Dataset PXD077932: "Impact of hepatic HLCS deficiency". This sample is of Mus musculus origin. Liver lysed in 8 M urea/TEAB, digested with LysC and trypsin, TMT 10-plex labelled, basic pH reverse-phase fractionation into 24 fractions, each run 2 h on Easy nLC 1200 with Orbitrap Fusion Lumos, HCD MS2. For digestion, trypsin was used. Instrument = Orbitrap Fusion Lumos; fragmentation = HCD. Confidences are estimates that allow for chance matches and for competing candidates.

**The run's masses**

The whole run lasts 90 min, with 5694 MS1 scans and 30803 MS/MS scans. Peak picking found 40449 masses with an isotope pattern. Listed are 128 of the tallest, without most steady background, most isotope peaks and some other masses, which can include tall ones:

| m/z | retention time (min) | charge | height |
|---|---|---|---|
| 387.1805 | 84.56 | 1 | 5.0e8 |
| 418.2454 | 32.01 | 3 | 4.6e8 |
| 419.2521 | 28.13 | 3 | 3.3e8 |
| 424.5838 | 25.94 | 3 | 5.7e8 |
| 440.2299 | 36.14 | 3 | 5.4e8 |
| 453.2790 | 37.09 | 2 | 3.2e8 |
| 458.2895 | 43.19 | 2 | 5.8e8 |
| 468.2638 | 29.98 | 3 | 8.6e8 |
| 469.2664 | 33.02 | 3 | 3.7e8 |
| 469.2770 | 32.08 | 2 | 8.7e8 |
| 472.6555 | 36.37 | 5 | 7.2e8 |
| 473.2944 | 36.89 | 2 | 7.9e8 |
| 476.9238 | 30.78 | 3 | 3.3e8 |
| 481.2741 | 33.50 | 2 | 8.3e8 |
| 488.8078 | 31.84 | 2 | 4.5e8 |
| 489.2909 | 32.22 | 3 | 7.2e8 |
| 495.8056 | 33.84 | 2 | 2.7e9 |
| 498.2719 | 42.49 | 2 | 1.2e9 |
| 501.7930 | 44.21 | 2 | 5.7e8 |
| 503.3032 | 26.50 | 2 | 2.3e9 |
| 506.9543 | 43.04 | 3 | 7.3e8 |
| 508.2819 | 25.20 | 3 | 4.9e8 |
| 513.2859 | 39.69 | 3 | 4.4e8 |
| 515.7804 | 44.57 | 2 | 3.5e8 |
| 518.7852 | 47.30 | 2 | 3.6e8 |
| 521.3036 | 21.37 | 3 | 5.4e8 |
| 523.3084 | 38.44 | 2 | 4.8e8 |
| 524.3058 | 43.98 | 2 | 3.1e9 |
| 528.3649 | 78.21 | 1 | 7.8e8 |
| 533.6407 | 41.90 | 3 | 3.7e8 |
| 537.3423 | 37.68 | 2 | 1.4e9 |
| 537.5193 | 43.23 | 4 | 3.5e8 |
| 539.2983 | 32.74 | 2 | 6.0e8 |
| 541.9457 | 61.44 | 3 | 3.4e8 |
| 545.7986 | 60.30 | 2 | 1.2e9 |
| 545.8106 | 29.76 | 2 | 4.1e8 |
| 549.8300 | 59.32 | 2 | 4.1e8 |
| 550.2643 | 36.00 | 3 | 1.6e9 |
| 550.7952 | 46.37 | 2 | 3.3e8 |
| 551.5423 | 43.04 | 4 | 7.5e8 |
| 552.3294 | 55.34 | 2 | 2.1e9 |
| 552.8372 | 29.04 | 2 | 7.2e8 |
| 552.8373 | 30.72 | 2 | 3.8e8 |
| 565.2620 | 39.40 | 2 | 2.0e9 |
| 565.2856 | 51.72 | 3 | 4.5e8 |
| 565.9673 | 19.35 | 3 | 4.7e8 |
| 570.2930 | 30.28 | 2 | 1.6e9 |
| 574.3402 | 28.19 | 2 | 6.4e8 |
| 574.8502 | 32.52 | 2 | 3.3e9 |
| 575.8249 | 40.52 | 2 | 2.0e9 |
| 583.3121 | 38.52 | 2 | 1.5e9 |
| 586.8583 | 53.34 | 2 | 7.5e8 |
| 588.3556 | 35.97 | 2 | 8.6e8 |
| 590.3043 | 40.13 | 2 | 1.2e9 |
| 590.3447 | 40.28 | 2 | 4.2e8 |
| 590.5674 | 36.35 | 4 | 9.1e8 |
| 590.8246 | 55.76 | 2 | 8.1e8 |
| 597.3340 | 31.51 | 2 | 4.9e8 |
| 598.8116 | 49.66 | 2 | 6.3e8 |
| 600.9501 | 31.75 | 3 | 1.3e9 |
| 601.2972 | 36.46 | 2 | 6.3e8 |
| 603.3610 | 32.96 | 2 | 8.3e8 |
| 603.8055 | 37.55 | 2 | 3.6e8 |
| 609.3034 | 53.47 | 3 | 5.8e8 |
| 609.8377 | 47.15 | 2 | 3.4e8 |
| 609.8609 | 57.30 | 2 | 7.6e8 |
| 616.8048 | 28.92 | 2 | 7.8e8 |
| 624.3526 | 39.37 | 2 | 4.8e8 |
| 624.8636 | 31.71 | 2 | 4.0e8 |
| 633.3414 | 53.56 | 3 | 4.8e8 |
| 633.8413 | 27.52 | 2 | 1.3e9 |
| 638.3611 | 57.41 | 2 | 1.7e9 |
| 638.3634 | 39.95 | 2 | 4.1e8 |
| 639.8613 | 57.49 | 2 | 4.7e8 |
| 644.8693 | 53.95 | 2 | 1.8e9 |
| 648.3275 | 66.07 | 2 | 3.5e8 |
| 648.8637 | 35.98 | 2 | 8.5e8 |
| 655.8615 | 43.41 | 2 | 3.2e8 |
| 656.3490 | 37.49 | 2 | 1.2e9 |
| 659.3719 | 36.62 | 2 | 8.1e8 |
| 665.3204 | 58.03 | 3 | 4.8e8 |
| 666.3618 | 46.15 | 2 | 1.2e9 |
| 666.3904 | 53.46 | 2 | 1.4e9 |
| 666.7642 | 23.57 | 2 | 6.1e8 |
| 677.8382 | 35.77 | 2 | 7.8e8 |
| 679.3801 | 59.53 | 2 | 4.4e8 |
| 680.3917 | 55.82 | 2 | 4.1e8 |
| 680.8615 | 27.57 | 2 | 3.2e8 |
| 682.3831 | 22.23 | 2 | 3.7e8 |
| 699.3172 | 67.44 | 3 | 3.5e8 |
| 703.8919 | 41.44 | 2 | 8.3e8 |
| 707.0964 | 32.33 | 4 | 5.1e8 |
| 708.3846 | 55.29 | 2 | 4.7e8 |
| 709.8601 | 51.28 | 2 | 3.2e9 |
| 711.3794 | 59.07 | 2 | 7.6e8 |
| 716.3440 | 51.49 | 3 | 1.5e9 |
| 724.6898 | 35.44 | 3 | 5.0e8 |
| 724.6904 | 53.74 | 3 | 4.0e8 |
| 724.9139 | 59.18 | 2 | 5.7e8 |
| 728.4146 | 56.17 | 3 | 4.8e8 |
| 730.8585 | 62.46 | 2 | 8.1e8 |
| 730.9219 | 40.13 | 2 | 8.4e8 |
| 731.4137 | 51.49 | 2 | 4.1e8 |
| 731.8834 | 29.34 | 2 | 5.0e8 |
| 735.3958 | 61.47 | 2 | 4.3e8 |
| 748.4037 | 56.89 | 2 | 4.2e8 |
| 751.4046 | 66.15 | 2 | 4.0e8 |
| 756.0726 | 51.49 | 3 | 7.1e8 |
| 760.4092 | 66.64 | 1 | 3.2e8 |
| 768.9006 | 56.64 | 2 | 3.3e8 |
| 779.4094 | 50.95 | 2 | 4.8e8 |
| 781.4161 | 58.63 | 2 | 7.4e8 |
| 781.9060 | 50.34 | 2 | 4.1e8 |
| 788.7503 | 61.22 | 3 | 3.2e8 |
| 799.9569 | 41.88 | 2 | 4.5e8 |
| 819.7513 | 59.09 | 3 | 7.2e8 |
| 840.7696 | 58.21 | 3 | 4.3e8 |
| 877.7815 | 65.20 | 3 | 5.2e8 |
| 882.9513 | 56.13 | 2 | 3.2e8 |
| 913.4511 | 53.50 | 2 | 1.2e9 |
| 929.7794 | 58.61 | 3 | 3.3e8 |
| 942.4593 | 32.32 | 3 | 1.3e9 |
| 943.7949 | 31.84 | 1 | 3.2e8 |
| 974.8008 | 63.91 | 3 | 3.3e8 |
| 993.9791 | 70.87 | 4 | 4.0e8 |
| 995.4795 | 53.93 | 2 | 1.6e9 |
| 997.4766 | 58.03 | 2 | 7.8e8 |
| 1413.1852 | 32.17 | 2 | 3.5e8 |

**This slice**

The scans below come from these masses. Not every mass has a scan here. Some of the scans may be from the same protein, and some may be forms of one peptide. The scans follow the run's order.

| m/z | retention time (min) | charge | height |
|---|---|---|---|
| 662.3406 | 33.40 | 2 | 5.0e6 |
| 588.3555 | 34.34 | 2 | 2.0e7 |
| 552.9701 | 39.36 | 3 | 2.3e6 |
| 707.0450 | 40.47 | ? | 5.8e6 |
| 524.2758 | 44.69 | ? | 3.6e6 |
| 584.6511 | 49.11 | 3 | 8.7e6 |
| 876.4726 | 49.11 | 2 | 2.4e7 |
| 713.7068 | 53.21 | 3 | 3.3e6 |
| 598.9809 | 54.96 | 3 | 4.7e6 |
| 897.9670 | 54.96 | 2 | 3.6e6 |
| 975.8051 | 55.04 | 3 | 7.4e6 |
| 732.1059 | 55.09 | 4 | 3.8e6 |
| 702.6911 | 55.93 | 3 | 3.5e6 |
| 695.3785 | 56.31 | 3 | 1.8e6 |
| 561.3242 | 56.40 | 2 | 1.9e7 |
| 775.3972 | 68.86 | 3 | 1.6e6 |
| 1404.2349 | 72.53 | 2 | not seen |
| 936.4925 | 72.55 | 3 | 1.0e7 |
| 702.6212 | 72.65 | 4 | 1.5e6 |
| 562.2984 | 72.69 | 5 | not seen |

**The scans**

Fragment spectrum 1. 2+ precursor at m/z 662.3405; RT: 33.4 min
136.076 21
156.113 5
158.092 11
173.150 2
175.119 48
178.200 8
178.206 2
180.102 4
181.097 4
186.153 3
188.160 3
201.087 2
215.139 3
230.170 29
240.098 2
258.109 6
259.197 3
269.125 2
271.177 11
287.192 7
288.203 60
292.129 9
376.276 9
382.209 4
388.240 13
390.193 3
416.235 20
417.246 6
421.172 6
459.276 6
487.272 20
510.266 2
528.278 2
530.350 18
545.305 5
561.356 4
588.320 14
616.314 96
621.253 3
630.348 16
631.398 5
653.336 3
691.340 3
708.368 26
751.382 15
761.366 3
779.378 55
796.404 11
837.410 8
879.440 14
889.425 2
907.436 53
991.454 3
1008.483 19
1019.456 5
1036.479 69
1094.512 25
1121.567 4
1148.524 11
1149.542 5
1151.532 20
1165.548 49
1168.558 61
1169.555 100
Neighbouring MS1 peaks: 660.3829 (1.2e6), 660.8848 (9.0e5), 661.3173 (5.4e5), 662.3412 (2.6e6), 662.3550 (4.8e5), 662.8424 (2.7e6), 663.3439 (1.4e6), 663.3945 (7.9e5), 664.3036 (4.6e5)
Match: (+229.16)-GEAEYQEIR, 0.99
Protein: Nectin-1 (Nectin1, Q9JKF6)
Assignments: 175.119 is y1 +R; 288.203 is y2 +I; 417.246 is y3 +E; 545.305 is y4 +Q; 708.368 is y5 +Y; 837.410 is y6 +E; 287.192 is b1 +(+229.16)-G; 416.235 is b2 +E; 487.272 is b3 +A; 616.314 is b4 +E; 779.378 is b5 +Y; 907.436 is b6 +Q; 1036.479 is b7 +E; 158.092 is y1-NH3; 271.177 is y2-NH3; 528.278 is y4-NH3; 691.340 is y5-NH3; 761.366 is b5-H2O; 889.425 is b6-H2O; 1019.456 is b7-NH3; 259.197 is a1; 388.240 is a2; 459.276 is a3; 588.320 is a4; 751.382 is a5; 879.440 is a6; 1008.483 is a7; 653.336 is p-H2O^2+; 201.087 is EA internal; 240.098 is QE-H2O internal; 258.109 is QE internal; 292.129 is YQ internal; 421.172 is EYQ internal; 136.076 is immonium Y; 230.170 is tag ion

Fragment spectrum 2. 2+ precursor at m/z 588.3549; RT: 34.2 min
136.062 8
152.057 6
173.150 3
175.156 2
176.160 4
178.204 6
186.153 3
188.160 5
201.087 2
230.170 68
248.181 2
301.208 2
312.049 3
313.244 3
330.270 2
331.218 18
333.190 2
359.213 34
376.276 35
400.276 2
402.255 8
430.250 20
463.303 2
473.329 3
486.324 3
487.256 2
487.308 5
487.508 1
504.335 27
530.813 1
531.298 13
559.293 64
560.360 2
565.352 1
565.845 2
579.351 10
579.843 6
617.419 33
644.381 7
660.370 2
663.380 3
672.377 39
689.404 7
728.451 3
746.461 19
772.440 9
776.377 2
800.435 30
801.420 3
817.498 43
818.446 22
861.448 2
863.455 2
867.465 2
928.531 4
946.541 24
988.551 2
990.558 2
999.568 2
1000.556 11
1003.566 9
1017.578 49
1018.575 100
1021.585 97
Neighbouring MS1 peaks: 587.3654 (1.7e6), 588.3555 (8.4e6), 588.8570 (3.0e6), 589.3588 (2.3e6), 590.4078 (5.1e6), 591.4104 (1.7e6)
Match: (+229.16)-EAELGAK(+229.16), 0.98
Protein: Polyadenylate-binding protein (Pabpc4, Q6PHQ9)
Assignments: 376.276 is y1 +K(+229.16); 504.335 is y3 +GA; 617.419 is y4 +L; 746.461 is y5 +E; 817.498 is y6 +A; 359.213 is b1 +(+229.16)-E; 430.250 is b2 +A; 559.293 is b3 +E; 672.377 is b4 +L; 800.435 is b6 +GA; 486.324 is y3-H2O; 487.308 is y3-NH3; 728.451 is y5-H2O; 331.218 is a1; 402.255 is a2; 531.298 is a3; 644.381 is a4; 772.440 is a6; 579.351 is p-H2O^2+; 579.843 is p-NH3^2+; 201.087 is AE internal; 230.170 is tag ion

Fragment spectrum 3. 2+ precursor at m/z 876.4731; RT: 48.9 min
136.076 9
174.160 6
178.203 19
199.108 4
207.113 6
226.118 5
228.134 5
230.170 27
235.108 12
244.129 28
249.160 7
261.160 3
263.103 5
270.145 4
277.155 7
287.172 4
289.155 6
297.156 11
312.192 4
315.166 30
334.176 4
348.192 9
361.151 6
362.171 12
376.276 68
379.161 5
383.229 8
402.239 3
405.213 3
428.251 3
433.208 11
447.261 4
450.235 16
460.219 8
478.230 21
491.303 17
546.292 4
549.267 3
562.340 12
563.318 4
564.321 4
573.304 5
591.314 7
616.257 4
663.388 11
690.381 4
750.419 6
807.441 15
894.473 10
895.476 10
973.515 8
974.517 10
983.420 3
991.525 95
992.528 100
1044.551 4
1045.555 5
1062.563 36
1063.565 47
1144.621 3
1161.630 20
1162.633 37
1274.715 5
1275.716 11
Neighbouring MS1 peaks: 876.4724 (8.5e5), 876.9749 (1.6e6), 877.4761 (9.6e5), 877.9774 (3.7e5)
Match: SGVAYIVAPSGSTADK(+229.16), 0.99
Protein: Bifunctional purine biosynthesis protein ATIC (Atic, Q9CWJ9)
Assignments: 376.276 is y1 +K(+229.16); 491.303 is y2 +D; 562.340 is y3 +A; 663.388 is y4 +T; 750.419 is y5 +S; 807.441 is y6 +G; 894.473 is y7 +S; 991.525 is y8 +P; 1062.563 is y9 +A; 1161.630 is y10 +V; 1274.715 is y11 +I; 244.129 is b3 +SGV; 315.166 is b4 +A; 478.230 is b5 +Y; 591.314 is b6 +I; 690.381 is b7 +V; 973.515 is y8-H2O; 1044.551 is y9-H2O; 226.118 is b3-H2O; 297.156 is b4-H2O; 460.219 is b5-H2O; 573.304 is b6-H2O; 287.172 is a4; 450.235 is a5; 563.318 is a6; 207.113 is AY-CO internal; 228.134 is GVA internal; 235.108 is AY internal; 249.160 is YI-CO internal; 277.155 is YI internal; 334.176 is VAY internal; 348.192 is AYI internal; 447.261 is VAYI internal; 136.076 is immonium Y; 230.170 is tag ion; 895.476 is y7 13C; 992.528 is y8 13C; 1045.555 is y9-H2O 13C; 1063.565 is y9 13C

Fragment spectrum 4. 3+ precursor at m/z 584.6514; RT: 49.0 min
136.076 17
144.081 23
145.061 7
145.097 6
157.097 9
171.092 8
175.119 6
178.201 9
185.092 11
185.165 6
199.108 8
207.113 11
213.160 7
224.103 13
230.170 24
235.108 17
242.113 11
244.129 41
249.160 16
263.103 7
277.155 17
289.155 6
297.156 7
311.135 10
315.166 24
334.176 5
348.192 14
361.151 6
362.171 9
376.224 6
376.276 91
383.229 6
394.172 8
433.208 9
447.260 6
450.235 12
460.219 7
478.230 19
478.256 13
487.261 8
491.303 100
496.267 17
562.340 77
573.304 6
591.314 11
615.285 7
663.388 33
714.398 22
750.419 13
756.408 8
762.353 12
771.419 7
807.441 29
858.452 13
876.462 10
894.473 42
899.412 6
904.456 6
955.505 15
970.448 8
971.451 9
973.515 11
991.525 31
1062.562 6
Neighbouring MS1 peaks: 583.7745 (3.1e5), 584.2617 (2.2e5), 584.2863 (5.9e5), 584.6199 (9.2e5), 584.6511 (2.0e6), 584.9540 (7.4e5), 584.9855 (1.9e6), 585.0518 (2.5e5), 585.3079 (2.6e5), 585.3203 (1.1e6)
Same neutral mass as scan 3, in a different charge state and at about the same time. The peaks in common include scan 3's y2, y3, y4, y5, y6, y7, y8 and y9.
Match: SGVAYIVAPSGSTADK(+229.16), 0.99
Protein: Bifunctional purine biosynthesis protein ATIC (Atic, Q9CWJ9)
Assignments: 376.276 is y1 +K(+229.16); 491.303 is y2 +D; 562.340 is y3 +A; 663.388 is y4 +T; 750.419 is y5 +S; 807.441 is y6 +G; 894.473 is y7 +S; 991.525 is y8 +P; 496.267 is y8^2+; 1062.562 is y9 +A; 145.061 is b2 +SG; 244.129 is b3 +V; 315.166 is b4 +A; 478.230 is b5 +Y; 591.314 is b6 +I; 876.462 is y7-H2O; 973.515 is y8-H2O; 487.261 is y8-H2O^2+; 297.156 is b4-H2O; 460.219 is b5-H2O; 573.304 is b6-H2O; 450.235 is a5; 157.097 is GV internal; 185.092 is PS internal; 185.165 is IV-CO internal; 207.113 is AY-CO internal; 213.160 is IV internal; 224.103 is PSG-H2O internal; 235.108 is AY internal; 242.113 is PSG internal; 249.160 is YI-CO internal; 277.155 is YI internal; 334.176 is VAY internal; 348.192 is AYI internal; 376.224 is YIV internal; 447.260 is VAYI internal; 136.076 is immonium Y; 230.170 is tag ion

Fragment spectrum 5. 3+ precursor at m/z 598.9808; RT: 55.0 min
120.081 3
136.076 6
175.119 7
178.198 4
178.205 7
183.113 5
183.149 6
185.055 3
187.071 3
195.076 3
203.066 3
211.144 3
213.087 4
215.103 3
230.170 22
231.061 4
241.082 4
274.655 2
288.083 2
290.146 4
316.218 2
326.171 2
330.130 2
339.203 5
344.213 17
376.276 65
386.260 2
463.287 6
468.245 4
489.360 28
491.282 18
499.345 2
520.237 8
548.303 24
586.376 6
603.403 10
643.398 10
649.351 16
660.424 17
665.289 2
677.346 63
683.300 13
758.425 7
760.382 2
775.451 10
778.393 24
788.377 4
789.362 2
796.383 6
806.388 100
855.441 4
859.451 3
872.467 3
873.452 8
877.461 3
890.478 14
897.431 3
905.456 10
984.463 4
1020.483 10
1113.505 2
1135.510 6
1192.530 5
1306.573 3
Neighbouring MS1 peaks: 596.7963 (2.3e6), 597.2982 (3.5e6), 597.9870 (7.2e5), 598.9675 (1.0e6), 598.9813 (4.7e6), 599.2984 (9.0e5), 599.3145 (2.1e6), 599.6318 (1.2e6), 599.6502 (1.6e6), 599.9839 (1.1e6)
Match: (+229.16)-NFGEEVDDGNLK(+229.16), 0.99
Protein: Polyadenylate-binding protein (Pabpc4, Q6PHQ9)
Assignments: 376.276 is y1 +K(+229.16); 489.360 is y2 +L; 603.403 is y3 +N; 660.424 is y4 +G; 775.451 is y5 +D; 890.478 is y6 +D; 344.213 is b1 +(+229.16)-N; 491.282 is b2 +F; 548.303 is b3 +G; 677.346 is b4 +E; 806.388 is b5 +E; 905.456 is b6 +V; 1020.483 is b7 +D; 1135.510 is b8 +D; 1192.530 is b9 +G; 1306.573 is b10 +N; 586.376 is y3-NH3; 643.398 is y4-NH3; 758.425 is y5-NH3; 872.467 is y6-H2O; 873.452 is y6-NH3; 788.377 is b5-H2O; 789.362 is b5-NH3; 316.218 is a1; 463.287 is a2; 649.351 is a4; 778.393 is a5; 877.461 is a6; 187.071 is GE internal; 203.066 is DD-CO internal; 215.103 is VD internal; 231.061 is DD internal; 288.083 is DDG internal; 330.130 is VDD internal; 120.081 is immonium F; 230.170 is tag ion

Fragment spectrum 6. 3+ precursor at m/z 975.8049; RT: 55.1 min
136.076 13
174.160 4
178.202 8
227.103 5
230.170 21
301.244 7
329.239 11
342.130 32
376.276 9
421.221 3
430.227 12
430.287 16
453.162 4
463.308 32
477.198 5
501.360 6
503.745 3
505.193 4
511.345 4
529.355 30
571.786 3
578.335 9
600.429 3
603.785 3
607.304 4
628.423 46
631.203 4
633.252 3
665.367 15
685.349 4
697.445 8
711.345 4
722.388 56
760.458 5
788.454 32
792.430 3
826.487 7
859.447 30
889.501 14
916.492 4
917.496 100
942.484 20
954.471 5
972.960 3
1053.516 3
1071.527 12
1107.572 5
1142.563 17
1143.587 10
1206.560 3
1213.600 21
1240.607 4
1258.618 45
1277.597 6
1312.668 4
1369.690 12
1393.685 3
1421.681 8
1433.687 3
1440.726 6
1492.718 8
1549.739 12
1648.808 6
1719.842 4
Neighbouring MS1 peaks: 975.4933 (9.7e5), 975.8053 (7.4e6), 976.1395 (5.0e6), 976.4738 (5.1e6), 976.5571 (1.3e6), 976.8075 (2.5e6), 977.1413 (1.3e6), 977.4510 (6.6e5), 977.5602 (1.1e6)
Match: (+229.16)-VTVVC(+57.02)EPEDYAGVAAEM(+15.99)HGSDSK(+229.16), 0.99
Protein: Bifunctional purine biosynthesis protein ATIC (Atic, Q9CWJ9)
Assignments: 376.276 is y1 +K(+229.16); 463.308 is y2 +S; 578.335 is y3 +D; 665.367 is y4 +S; 722.388 is y5 +G; 859.447 is y6 +H; 430.227 is y6^2+; 503.745 is y7^2+ +M(+15.99); 1206.560 is y9 +AE; 603.785 is y9^2+; 1277.597 is y10 +A; 1433.687 is y12 +GV; 329.239 is b1 +(+229.16)-V; 430.287 is b2 +T; 529.355 is b3 +V; 628.423 is b4 +V; 788.454 is b5 +C(+57.02); 917.496 is b6 +E; 1143.587 is b8 +PE; 1258.618 is b9 +D; 1421.681 is b10 +Y; 1492.718 is b11 +A; 1549.739 is b12 +G; 1648.808 is b13 +V; 1719.842 is b14 +A; 421.221 is y6-H2O^2+; 942.484 is y7-CH4SO; 1071.527 is y8-CH4SO; 1142.563 is y9-CH4SO; 571.786 is y9-CH4SO^2+; 1213.600 is y10-CH4SO; 1312.668 is y11-CH4SO; 1369.690 is y12-CH4SO; 1440.726 is y13-CH4SO; 511.345 is b3-H2O; 1240.607 is b9-H2O; 301.244 is a1; 501.360 is a3; 600.429 is a4; 760.458 is a5; 889.501 is a6; 1393.685 is a10; 954.471 is p-CH4SO^3+; 227.103 is EP internal; 342.130 is PED internal; 505.193 is PEDY internal; 633.252 is PEDYAG internal; 136.076 is immonium Y; 230.170 is tag ion

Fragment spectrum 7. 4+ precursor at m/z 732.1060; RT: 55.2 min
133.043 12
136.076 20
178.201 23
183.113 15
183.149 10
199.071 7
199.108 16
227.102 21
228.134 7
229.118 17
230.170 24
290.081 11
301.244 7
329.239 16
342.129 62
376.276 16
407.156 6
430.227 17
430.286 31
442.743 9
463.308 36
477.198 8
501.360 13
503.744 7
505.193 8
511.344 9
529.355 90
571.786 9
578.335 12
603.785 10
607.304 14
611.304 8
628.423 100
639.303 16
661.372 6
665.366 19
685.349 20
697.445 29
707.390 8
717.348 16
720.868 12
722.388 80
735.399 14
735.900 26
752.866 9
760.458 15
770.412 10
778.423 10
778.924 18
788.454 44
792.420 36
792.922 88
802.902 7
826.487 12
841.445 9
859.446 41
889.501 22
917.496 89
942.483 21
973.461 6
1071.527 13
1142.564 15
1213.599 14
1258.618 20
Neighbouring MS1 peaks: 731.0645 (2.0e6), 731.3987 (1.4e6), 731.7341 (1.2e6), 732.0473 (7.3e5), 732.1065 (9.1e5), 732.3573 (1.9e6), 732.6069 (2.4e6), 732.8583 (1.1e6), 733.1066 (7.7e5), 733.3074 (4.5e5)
Same neutral mass as scan 6, in a different charge state and at about the same time. The peaks in common include scan 6's y2, y3, y4, y5, y6, y6^2+, y7^2+ and y9^2+.
Match: (+229.16)-VTVVC(+57.02)EPEDYAGVAAEM(+15.99)HGSDSK(+229.16), 0.99
Protein: Bifunctional purine biosynthesis protein ATIC (Atic, Q9CWJ9)
Assignments: 376.276 is y1 +K(+229.16); 463.308 is y2 +S; 578.335 is y3 +D; 665.366 is y4 +S; 722.388 is y5 +G; 859.446 is y6 +H; 430.227 is y6^2+; 503.744 is y7^2+ +M(+15.99); 603.785 is y9^2+ +AE; 639.303 is y10^2+ +A; 717.348 is y12^2+ +GV; 752.866 is y13^2+ +A; 329.239 is b1 +(+229.16)-V; 430.286 is b2 +T; 529.355 is b3 +V; 628.423 is b4 +V; 788.454 is b5 +C(+57.02); 917.496 is b6 +E; 1258.618 is b9 +PED; 942.483 is y7-CH4SO; 1071.527 is y8-CH4SO; 1142.564 is y9-CH4SO; 571.786 is y9-CH4SO^2+; 1213.599 is y10-CH4SO; 607.304 is y10-CH4SO^2+; 685.349 is y12-CH4SO^2+; 720.868 is y13-CH4SO^2+; 511.344 is b3-H2O; 301.244 is a1; 501.360 is a3; 760.458 is a5; 889.501 is a6; 199.108 is EP-CO internal; 227.102 is EP internal; 228.134 is AGV internal; 290.081 is C(+57.02)E internal; 342.129 is PED internal; 407.156 is DYAG internal; 505.193 is PEDY internal; 133.043 is immonium C(cam); 136.076 is immonium Y; 230.170 is tag ion

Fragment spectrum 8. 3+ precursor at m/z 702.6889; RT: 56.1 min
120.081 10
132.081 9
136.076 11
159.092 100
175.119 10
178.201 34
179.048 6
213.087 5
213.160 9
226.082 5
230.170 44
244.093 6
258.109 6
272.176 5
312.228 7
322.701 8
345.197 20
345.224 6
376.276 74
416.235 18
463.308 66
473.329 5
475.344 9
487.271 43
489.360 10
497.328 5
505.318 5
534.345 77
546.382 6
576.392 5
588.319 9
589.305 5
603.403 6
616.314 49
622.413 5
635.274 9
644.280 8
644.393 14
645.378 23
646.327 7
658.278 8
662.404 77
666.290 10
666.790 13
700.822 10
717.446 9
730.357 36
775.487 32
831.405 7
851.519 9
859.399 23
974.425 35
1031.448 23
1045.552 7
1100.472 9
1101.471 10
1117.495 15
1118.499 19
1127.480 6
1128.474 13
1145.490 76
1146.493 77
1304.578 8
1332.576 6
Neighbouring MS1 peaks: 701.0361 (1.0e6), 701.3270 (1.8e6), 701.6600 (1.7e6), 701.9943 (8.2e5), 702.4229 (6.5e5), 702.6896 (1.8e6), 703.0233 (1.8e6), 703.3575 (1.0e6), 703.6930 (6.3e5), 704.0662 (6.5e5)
Match: (+229.16)-DAAENEDGNWLQASK(+229.16), 0.99
Protein: Tetratricopeptide repeat protein 33 (Ttc33, Q9D6K7)
Assignments: 376.276 is y1 +K(+229.16); 463.308 is y2 +S; 534.345 is y3 +A; 662.404 is y4 +Q; 775.487 is y5 +L; 345.197 is b1 +(+229.16)-D; 416.235 is b2 +A; 487.271 is b3 +A; 616.314 is b4 +E; 730.357 is b5 +N; 859.399 is b6 +E; 974.425 is b7 +D; 1031.448 is b8 +G; 1145.490 is b9 +N; 644.393 is y4-H2O; 645.378 is y4-NH3; 322.701 is y4-H2O^2+; 1127.480 is b9-H2O; 1128.474 is b9-NH3; 588.319 is a4; 831.405 is a6; 1117.495 is a9; 226.082 is EN-H2O internal; 244.093 is EN internal; 159.092 is immonium W; 230.170 is tag ion; 1118.499 is a9 13C; 1146.493 is b9 13C

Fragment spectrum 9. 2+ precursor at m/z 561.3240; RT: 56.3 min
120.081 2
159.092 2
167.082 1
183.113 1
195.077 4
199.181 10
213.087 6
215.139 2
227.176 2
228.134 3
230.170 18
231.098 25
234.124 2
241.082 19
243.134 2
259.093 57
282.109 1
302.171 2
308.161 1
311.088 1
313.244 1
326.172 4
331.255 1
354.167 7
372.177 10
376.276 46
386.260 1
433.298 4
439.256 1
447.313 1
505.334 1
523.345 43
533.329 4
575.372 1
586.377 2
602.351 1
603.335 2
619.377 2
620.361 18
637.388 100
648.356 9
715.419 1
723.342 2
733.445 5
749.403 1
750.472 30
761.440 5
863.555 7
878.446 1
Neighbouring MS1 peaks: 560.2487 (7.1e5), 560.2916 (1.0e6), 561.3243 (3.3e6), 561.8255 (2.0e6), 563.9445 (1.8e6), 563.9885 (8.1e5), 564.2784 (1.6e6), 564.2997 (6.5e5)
Match: EELINFK(+229.16), 0.99
Protein: Sorting nexin-5 (Snx5, Q9D8U8)
Assignments: 376.276 is y1 +K(+229.16); 523.345 is y2 +F; 637.388 is y3 +N; 750.472 is y4 +I; 863.555 is y5 +L; 259.093 is b2 +EE; 372.177 is b3 +L; 505.334 is y2-H2O; 619.377 is y3-H2O; 620.361 is y3-NH3; 733.445 is y4-NH3; 241.082 is b2-H2O; 354.167 is b3-H2O; 231.098 is a2; 199.181 is LI-CO internal; 215.139 is EL-CO internal; 227.176 is LI internal; 228.134 is IN internal; 243.134 is EL internal; 120.081 is immonium F; 230.170 is tag ion

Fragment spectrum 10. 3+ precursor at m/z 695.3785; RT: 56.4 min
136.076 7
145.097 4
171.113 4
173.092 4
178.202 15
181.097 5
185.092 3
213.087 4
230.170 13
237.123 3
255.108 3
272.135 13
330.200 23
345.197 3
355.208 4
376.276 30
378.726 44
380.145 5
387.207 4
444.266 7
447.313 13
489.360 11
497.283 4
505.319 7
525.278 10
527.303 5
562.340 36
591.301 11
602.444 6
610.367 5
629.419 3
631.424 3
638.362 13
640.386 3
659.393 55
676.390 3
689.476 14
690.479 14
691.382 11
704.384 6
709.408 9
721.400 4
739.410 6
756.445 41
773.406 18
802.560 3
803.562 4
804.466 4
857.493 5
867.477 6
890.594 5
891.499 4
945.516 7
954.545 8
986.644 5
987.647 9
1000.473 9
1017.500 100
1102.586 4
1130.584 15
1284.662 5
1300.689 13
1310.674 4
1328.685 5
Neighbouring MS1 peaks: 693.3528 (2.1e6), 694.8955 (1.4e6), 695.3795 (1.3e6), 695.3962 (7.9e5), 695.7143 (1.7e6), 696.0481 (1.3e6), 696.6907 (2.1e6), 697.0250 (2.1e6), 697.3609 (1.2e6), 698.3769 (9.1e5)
Match: RDPGVITYDLPTPPGEK(+229.16), 0.99
Protein: Valine--tRNA ligase (Vars1, Q9Z1Q9)
Assignments: 376.276 is y1 +K(+229.16); 505.319 is y2 +E; 562.340 is y3 +G; 659.393 is y4 +P; 330.200 is y4^2+; 756.445 is y5 +P; 378.726 is y5^2+; 857.493 is y6 +T; 954.545 is y7 +P; 272.135 is b2 +RD; 525.278 is b5 +PGV; 638.362 is b6 +I; 739.410 is b7 +T; 1017.500 is b9 +YD; 1130.584 is b10 +L; 1328.685 is b12 +PT; 255.108 is b2-NH3; 721.400 is b7-H2O; 1000.473 is b9-NH3; 1310.674 is b12-H2O; 497.283 is a5; 610.367 is a6; 1102.586 is a10; 1300.689 is a12; 185.092 is DP-CO internal; 213.087 is DP internal; 380.145 is TYD internal; 136.076 is immonium Y; 230.170 is tag ion

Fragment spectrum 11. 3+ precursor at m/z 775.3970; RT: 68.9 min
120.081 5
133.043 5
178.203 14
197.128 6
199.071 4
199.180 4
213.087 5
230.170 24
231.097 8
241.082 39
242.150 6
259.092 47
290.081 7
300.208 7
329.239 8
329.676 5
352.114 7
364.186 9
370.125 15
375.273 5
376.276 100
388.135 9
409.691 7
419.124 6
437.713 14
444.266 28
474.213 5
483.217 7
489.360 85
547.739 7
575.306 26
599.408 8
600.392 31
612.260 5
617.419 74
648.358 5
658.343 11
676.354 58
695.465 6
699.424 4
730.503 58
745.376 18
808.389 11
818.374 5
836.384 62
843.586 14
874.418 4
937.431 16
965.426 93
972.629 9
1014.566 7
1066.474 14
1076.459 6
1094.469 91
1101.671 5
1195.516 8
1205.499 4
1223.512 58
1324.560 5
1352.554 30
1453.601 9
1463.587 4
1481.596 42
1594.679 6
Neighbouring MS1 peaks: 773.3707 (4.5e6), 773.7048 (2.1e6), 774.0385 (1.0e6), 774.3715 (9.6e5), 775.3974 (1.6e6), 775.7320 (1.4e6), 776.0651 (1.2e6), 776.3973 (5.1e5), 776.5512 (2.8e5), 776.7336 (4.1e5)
Match: (+229.16)-VDMTC(+57.02)EEEEELLQLK(+229.16), 0.99
Protein: Isoform 2 of Peptidyl-prolyl cis-trans isomerase FKBP8 (Fkbp8, O35465-2) (or a close relative)
Assignments: 376.276 is y1 +K(+229.16); 489.360 is y2 +L; 617.419 is y3 +Q; 730.503 is y4 +L; 843.586 is y5 +L; 972.629 is y6 +E; 1101.671 is y7 +E; 329.239 is b1 +(+229.16)-V; 444.266 is b2 +D; 575.306 is b3 +M; 676.354 is b4 +T; 836.384 is b5 +C(+57.02); 965.426 is b6 +E; 1094.469 is b7 +E; 1223.512 is b8 +E; 1352.554 is b9 +E; 1481.596 is b10 +E; 1594.679 is b11 +L; 599.408 is y3-H2O; 600.392 is y3-NH3; 658.343 is b4-H2O; 818.374 is b5-H2O; 1076.459 is b7-H2O; 1205.499 is b8-H2O; 1463.587 is b10-H2O; 648.358 is a4; 808.389 is a5; 937.431 is a6; 1066.474 is a7; 1195.516 is a8; 1324.560 is a9; 1453.601 is a10; 231.097 is EE-CO internal; 241.082 is EE-H2O internal; 242.150 is LQ internal; 259.092 is EE internal; 290.081 is C(+57.02)E internal; 370.125 is EEE-H2O internal; 388.135 is EEE internal; 419.124 is C(+57.02)EE internal; 133.043 is immonium C(cam); 230.170 is tag ion

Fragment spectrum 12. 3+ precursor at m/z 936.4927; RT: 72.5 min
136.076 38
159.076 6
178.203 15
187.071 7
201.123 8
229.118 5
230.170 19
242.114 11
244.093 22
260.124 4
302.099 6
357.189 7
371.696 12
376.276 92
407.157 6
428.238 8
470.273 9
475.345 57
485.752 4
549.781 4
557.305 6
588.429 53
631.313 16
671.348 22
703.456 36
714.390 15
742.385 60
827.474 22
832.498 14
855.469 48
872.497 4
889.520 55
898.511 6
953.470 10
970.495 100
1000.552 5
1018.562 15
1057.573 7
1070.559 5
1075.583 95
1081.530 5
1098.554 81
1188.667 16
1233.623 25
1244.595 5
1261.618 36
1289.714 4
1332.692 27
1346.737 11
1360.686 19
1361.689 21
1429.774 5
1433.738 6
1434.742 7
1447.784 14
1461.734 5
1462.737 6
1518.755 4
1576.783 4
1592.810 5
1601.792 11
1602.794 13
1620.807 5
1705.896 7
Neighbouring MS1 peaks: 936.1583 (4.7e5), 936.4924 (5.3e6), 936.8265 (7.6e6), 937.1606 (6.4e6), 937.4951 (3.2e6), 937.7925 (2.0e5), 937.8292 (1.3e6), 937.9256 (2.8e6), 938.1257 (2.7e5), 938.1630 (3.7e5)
Match: RAEISNAIDQYVTGTIGEGEDLVK(+229.16), 0.99
Protein: Bifunctional purine biosynthesis protein ATIC (Atic, Q9CWJ9)
Assignments: 376.276 is y1 +K(+229.16); 475.345 is y2 +V; 588.429 is y3 +L; 703.456 is y4 +D; 832.498 is y5 +E; 889.520 is y6 +G; 1018.562 is y7 +E; 1075.583 is y8 +G; 1188.667 is y9 +I; 1289.714 is y10 +T; 1346.737 is y11 +G; 1447.784 is y12 +T; 357.189 is b3 +RAE; 470.273 is b4 +I; 557.305 is b5 +S; 671.348 is b6 +N; 742.385 is b7 +A; 371.696 is b7^2+; 855.469 is b8 +I; 428.238 is b8^2+; 970.495 is b9 +D; 485.752 is b9^2+; 1098.554 is b10 +Q; 549.781 is b10^2+; 1261.618 is b11 +Y; 631.313 is b11^2+; 1360.686 is b12 +V; 1461.734 is b13 +T; 1518.755 is b14 +G; 872.497 is y6-NH3; 1000.552 is y7-H2O; 1057.573 is y8-H2O; 1429.774 is y12-H2O; 953.470 is b9-NH3; 1081.530 is b10-NH3; 1244.595 is b11-NH3; 1601.792 is b15-H2O; 714.390 is a7; 827.474 is a8; 1070.559 is a10; 1233.623 is a11; 1332.692 is a12; 1433.738 is a13; 159.076 is TG internal; 187.071 is GE internal; 201.123 is IS internal; 229.118 is ID internal; 242.114 is TGT-H2O internal; 244.093 is DQ internal; 260.124 is TGT internal; 302.099 is GED internal; 407.157 is DQY internal; 136.076 is immonium Y; 230.170 is tag ion; 1361.689 is b12 13C; 1434.742 is a13 13C; 1462.737 is b13 13C; 1602.794 is b15-H2O 13C

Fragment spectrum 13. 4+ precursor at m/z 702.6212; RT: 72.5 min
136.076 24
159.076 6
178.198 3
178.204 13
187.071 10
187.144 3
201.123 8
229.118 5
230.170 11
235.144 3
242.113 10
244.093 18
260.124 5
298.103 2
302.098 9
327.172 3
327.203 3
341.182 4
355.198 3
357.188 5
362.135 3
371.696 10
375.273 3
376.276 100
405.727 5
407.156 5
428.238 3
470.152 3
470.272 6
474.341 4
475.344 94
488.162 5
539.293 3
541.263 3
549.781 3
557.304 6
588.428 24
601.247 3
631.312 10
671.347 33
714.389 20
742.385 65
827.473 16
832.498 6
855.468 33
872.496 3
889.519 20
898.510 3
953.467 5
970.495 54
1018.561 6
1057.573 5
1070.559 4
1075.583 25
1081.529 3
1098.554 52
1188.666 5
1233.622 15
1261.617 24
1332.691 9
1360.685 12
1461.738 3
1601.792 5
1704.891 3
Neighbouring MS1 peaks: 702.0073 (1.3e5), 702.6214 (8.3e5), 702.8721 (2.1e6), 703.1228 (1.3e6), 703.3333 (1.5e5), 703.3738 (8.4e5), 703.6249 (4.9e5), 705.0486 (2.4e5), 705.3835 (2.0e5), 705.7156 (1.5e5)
Same neutral mass as scan 12, in a different charge state and at about the same time. Recurring here: scan 12's y1, y2, y3, y5, y6, y7, y8 and y9.
Match: RAEISNAIDQYVTGTIGEGEDLVK(+229.16), 0.99
Protein: Bifunctional purine biosynthesis protein ATIC (Atic, Q9CWJ9)
Assignments: 376.276 is y1 +K(+229.16); 475.344 is y2 +V; 588.428 is y3 +L; 832.498 is y5 +ED; 889.519 is y6 +G; 1018.561 is y7 +E; 1075.583 is y8 +G; 1188.666 is y9 +I; 357.188 is b3 +RAE; 470.272 is b4 +I; 557.304 is b5 +S; 671.347 is b6 +N; 742.385 is b7 +A; 371.696 is b7^2+; 855.468 is b8 +I; 428.238 is b8^2+; 970.495 is b9 +D; 1098.554 is b10 +Q; 549.781 is b10^2+; 1261.617 is b11 +Y; 631.312 is b11^2+; 1360.685 is b12 +V; 1461.738 is b13 +T; 872.496 is y6-NH3; 1057.573 is y8-H2O; 539.293 is b5-H2O; 327.172 is b6-H2O^2+; 953.467 is b9-NH3; 1081.529 is b10-NH3; 541.263 is b10-NH3^2+; 1601.792 is b15-H2O; 714.389 is a7; 827.473 is a8; 1070.559 is a10; 1233.622 is a11; 1332.691 is a12; 159.076 is TG internal; 187.071 is GE internal; 201.123 is IS internal; 229.118 is ID internal; 242.113 is TGT-H2O internal; 244.093 is DQ internal; 260.124 is TGT internal; 302.098 is GED internal; 407.156 is DQY internal; 136.076 is immonium Y; 230.170 is tag ion

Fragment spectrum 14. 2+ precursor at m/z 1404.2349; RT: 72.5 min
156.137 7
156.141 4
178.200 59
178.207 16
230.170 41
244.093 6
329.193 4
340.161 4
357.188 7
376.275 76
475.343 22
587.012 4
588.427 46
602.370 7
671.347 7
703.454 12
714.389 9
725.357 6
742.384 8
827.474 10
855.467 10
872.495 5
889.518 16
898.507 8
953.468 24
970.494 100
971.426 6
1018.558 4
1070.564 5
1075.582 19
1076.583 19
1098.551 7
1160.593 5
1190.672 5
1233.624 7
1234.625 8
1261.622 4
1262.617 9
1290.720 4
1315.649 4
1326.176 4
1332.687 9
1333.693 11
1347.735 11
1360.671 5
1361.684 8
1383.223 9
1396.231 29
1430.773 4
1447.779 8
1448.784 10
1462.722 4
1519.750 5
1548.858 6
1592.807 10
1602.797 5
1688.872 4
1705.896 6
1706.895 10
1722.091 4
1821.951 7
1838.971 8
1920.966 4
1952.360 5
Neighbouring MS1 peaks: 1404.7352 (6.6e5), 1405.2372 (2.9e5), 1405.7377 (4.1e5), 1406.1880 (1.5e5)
Same neutral mass as scan 13, at another charge and at about the same time. Recurring here: that scan's b11, b12, y1, y2, y3, y6, y7 and y8.
Match: RAEISNAIDQYVTGTIGEGEDLVK(+229.16), 0.99
Protein: Bifunctional purine biosynthesis protein ATIC (Atic, Q9CWJ9)
Assignments: 376.275 is y1 +K(+229.16); 475.343 is y2 +V; 588.427 is y3 +L; 703.454 is y4 +D; 889.518 is y6 +GE; 1018.558 is y7 +E; 1075.582 is y8 +G; 1447.779 is y12; 1326.176 is y23^2+; 357.188 is b3 +RAE; 671.347 is b6 +ISN; 742.384 is b7 +A; 855.467 is b8 +I; 970.494 is b9 +D; 1098.551 is b10 +Q; 1261.622 is b11 +Y; 1360.671 is b12 +V; 872.495 is y6-NH3; 1160.593 is y20-H2O^2+; 340.161 is b3-NH3; 725.357 is b7-NH3; 953.468 is b9-NH3; 329.193 is a3; 714.389 is a7; 827.474 is a8; 1070.564 is a10; 1233.624 is a11; 1332.687 is a12; 244.093 is DQ internal; 230.170 is tag ion; 1076.583 is y8 13C; 1234.625 is a11 13C; 1333.693 is a12 13C; 1361.684 is b12 13C; 1448.784 is y12 13C

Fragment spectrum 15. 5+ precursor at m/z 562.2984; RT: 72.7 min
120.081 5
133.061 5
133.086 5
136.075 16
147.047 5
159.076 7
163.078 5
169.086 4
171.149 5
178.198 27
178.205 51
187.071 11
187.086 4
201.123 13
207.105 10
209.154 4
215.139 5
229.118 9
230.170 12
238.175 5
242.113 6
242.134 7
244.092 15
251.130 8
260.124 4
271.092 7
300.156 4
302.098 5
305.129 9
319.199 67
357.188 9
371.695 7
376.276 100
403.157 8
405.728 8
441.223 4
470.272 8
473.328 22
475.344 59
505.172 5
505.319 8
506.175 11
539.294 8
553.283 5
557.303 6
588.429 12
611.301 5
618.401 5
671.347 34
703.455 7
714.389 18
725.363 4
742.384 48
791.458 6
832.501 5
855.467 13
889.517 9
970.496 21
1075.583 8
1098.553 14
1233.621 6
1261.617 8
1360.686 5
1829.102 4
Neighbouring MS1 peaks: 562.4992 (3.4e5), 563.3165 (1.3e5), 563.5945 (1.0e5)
The same neutral mass as scan 13, at another charge and at about the same time. Recurring here: that scan's b11, b12, y1, y2, y3, y5, y6 and y8.
Match: RAEISNAIDQYVTGTIGEGEDLVK(+229.16), 0.99
Protein: Bifunctional purine biosynthesis protein ATIC (Atic, Q9CWJ9)
Assignments: 376.276 is y1 +K(+229.16); 475.344 is y2 +V; 238.175 is y2^2+; 588.429 is y3 +L; 703.455 is y4 +D; 832.501 is y5 +E; 889.517 is y6 +G; 1075.583 is y8 +GE; 357.188 is b3 +RAE; 470.272 is b4 +I; 557.303 is b5 +S; 671.347 is b6 +N; 742.384 is b7 +A; 371.695 is b7^2+; 855.467 is b8 +I; 970.496 is b9 +D; 1098.553 is b10 +Q; 1261.617 is b11 +Y; 1360.686 is b12 +V; 539.294 is b5-H2O; 725.363 is b7-NH3; 714.389 is a7; 1233.621 is a11; 159.076 is TG internal; 187.071 is GE internal; 201.123 is IS internal; 215.139 is TI internal; 229.118 is ID internal; 242.113 is TGT-H2O internal; 244.092 is DQ internal; 260.124 is TGT internal; 300.156 is AID internal; 302.098 is GED internal; 136.075 is immonium Y; 230.170 is tag ion

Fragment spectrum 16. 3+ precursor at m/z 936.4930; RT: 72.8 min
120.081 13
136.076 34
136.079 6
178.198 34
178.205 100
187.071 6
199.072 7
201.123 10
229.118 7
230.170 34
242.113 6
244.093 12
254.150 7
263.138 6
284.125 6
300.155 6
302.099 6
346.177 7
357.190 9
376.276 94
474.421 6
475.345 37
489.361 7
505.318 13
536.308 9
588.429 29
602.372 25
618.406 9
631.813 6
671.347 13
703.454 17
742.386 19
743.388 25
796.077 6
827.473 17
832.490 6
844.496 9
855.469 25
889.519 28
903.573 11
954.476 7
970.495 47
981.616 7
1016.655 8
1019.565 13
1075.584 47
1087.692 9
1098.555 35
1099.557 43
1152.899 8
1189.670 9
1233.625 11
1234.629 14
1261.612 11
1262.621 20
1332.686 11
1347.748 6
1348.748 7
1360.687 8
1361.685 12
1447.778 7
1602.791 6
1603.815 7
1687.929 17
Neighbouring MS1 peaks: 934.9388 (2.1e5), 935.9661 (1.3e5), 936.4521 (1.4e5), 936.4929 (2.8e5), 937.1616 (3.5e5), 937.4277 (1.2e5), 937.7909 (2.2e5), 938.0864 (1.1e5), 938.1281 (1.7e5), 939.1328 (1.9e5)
The same precursor as scan 12 and at about the same time. Recurring here: scan 12's b12, y1, y2, y3, y4, y6, y8 and y12.
Match: RAEISNAIDQYVTGTIGEGEDLVK(+229.16), 0.99
Protein: Bifunctional purine biosynthesis protein ATIC (Atic, Q9CWJ9)
Assignments: 376.276 is y1 +K(+229.16); 475.345 is y2 +V; 588.429 is y3 +L; 703.454 is y4 +D; 889.519 is y6 +GE; 1075.584 is y8 +GE; 1447.778 is y12; 357.190 is b3 +RAE; 671.347 is b6 +ISN; 742.386 is b7 +A; 855.469 is b8 +I; 970.495 is b9 +D; 1098.555 is b10 +Q; 1261.612 is b11 +Y; 1360.687 is b12 +V; 1602.791 is b15-NH3; 827.473 is a8; 1233.625 is a11; 1332.686 is a12; 187.071 is GE internal; 201.123 is IS internal; 229.118 is ID internal; 244.093 is DQ internal; 263.138 is YV internal; 300.155 is AID internal; 302.099 is GED internal; 136.076 is immonium Y; 230.170 is tag ion; 1099.557 is b10 13C; 1234.629 is a11 13C; 1361.685 is b12 13C

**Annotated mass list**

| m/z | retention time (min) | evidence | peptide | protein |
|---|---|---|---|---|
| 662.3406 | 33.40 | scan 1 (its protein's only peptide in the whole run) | (+229.16)-GEAEYQEIR | Nectin1 (rests on one peptide) |
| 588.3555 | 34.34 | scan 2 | (+229.16)-EAELGAK(+229.16) | Pabpc4 |
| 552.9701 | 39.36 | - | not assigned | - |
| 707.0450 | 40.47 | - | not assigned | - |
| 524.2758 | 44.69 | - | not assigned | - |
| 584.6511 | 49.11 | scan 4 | SGVAYIVAPSGSTADK(+229.16) | Atic |
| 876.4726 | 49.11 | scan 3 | SGVAYIVAPSGSTADK(+229.16) | Atic |
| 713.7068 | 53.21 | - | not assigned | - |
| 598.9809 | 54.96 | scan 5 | (+229.16)-NFGEEVDDGNLK(+229.16) | Pabpc4 |
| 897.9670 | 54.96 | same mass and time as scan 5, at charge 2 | (+229.16)-NFGEEVDDGNLK(+229.16) | Pabpc4 |
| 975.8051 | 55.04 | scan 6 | (+229.16)-VTVVC(+57.02)EPEDYAGVAAEM(+15.99)HGSDSK(+229.16) | Atic |
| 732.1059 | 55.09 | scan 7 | (+229.16)-VTVVC(+57.02)EPEDYAGVAAEM(+15.99)HGSDSK(+229.16) | Atic |
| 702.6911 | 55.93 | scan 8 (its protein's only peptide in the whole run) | (+229.16)-DAAENEDGNWLQASK(+229.16) | Ttc33 (rests on one peptide) |
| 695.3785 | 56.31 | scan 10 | RDPGVITYDLPTPPGEK(+229.16) | Vars1 |
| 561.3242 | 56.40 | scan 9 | EELINFK(+229.16) | Snx5 |
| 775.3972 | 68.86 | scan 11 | (+229.16)-VDMTC(+57.02)EEEEELLQLK(+229.16) | Fkbp8 (or a close relative) |
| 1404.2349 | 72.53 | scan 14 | RAEISNAIDQYVTGTIGEGEDLVK(+229.16) | Atic |
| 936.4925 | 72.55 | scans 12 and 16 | RAEISNAIDQYVTGTIGEGEDLVK(+229.16) | Atic |
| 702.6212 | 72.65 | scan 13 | RAEISNAIDQYVTGTIGEGEDLVK(+229.16) | Atic |
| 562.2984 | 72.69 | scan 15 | RAEISNAIDQYVTGTIGEGEDLVK(+229.16) | Atic |

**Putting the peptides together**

- Scans 2 and 5: 2 peptides of Polyadenylate-binding protein (Pabpc4, Q6PHQ9). These scans cover residues 180-186 and 197-208 of its 660 residues.
- Scans 3, 4, 6, 7, 12, 13, 14, 15 and 16: 3 peptides of Bifunctional purine biosynthesis protein ATIC (Atic, Q9CWJ9). These scans cover residues 142-164, 484-507 and 554-569 of its 592 residues.